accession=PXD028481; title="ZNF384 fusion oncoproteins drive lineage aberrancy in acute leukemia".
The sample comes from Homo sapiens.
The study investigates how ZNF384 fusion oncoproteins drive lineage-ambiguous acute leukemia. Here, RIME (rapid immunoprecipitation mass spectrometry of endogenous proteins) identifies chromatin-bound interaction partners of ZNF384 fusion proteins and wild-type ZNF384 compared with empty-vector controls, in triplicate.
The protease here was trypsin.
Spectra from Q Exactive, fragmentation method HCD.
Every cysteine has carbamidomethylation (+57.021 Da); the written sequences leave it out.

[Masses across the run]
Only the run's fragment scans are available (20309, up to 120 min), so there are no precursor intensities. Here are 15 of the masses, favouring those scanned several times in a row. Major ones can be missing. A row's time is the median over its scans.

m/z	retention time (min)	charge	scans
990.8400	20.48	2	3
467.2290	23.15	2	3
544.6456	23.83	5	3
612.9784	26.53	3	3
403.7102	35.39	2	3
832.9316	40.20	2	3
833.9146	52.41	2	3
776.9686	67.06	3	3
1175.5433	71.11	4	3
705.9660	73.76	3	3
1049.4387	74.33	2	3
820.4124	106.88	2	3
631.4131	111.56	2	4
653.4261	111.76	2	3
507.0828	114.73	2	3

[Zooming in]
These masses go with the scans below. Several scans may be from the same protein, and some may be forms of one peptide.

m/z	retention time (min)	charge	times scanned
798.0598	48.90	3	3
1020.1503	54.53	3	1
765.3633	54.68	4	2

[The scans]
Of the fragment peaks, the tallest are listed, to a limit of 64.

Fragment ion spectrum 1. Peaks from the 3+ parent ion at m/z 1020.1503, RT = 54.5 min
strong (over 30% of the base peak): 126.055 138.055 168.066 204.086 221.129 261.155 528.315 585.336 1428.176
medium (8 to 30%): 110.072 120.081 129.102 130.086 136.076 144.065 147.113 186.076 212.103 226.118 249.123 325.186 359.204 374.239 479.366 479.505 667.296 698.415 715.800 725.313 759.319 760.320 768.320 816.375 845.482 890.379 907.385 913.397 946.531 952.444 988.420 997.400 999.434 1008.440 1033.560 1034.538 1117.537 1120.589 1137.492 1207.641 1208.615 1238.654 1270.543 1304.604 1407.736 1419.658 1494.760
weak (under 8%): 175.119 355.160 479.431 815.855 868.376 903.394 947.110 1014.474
Fragment ions:
  110.072 imm. H
  120.081 imm. F
  129.102 y1-H2O
  130.086 y1-NH3
  138.055 oxonium HexNAc fragment
  144.065 oxonium HexNAc fragment
  147.113 y1
  168.066 oxonium HexNAc-2H2O
  186.076 oxonium HexNAc-H2O
  204.086 oxonium HexNAc
  212.103 internal-GPG
  221.129 a2
  249.123 b2
  261.155 y3
  325.186 internal-LGPG
  374.239 y4
  528.315 y6
  585.336 y7
  698.415 y8
  715.800 b13-H2O 2+
  759.319 b14-H2O 2+
  760.320 b7
  768.320 b14 2+
  815.855 b15-H2O 2+
  845.482 y9
  868.376 b16 2+
  907.385 b8
  946.531 y10
  952.444 Y0 3+
  1008.440 b9
  1033.560 y11
  1120.589 y12
  1137.492 b10
  1207.641 y13
  1407.736 y15
  1428.176 Y0 2+
  1494.760 y16
Top hit: TFSEGTHFTESHSSLSSSTFLGPGLGGK with O-linked sugar of composition HexNAc1 (+203.079 Da); the site is not settled [strong]
Protein: Transcription factor E2-alpha (TCF3, P15923)

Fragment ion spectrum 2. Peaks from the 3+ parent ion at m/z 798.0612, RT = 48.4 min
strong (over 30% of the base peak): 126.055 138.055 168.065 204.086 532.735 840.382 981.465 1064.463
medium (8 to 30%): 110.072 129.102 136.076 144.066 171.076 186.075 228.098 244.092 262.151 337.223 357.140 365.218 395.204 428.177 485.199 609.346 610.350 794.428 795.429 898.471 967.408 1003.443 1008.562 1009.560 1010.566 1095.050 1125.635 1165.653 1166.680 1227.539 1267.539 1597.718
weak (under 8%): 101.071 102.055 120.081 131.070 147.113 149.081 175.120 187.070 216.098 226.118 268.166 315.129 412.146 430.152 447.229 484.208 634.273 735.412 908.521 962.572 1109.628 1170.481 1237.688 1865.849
Fragment ions: no assignments
Top hit: not identified

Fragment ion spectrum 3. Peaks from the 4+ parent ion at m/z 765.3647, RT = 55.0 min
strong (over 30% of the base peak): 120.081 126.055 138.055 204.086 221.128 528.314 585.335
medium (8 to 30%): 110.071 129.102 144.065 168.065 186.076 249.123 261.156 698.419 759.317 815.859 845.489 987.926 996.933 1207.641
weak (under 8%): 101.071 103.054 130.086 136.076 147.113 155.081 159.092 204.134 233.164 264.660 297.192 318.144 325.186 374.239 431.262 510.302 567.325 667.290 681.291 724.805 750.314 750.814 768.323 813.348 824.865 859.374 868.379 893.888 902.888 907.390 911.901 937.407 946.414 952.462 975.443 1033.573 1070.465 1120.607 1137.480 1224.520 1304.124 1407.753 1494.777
Fragment ions:
  110.071 imm. H
  120.081 imm. F
  129.102 y1-H2O
  130.086 y1-NH3
  138.055 oxonium HexNAc fragment
  144.065 oxonium HexNAc fragment
  147.113 y1
  155.081 internal-GP
  168.065 oxonium HexNAc-2H2O
  186.076 oxonium HexNAc-H2O
  204.086 oxonium HexNAc
  204.134 y2
  221.128 a2
  249.123 b2
  261.156 y3
  264.660 y6 2+
  318.144 b3-H2O
  325.186 internal-LGPG
  374.239 y4
  431.262 y5
  528.314 y6
  585.335 y7
  681.291 b12 2+
  698.419 y8
  724.805 b13 2+
  759.317 b14-H2O 2+
  768.323 b14 2+
  815.859 b15-H2O 2+
  824.865 b15 2+
  845.489 y9
  859.374 b16-H2O 2+
  868.379 b16 2+
  902.888 b17-H2O 2+
  907.390 b8
  911.901 b17 2+
  946.414 b18-H2O 2+
  952.462 Y0 3+
  996.933 b19-H2O 2+
  1033.573 y11
  1070.465 b20-H2O 2+
  1120.607 y12
  1137.480 b10
  1207.641 y13
  1224.520 b11
  1304.124 y26 2+
  1407.753 y15
  1494.777 y16
Top hit: TFSEGTHFTESHSSLSSSTFLGPGLGGK, carrying O-linked sugar of composition HexNAc1 (+203.079 Da) at an undetermined site [strong]
Protein: Transcription factor E2-alpha (TCF3, P15923)

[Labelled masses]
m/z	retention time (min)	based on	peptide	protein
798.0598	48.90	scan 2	unknown	-
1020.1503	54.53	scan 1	TFSEGTHFTESHSSLSSSTFLGPGLGGK with O-linked sugar of composition HexNAc1 (+203.079 Da) (unlocalised)	TCF3
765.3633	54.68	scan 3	TFSEGTHFTESHSSLSSSTFLGPGLGGK + O-linked sugar of composition HexNAc1 (+203.079 Da) (site open)	TCF3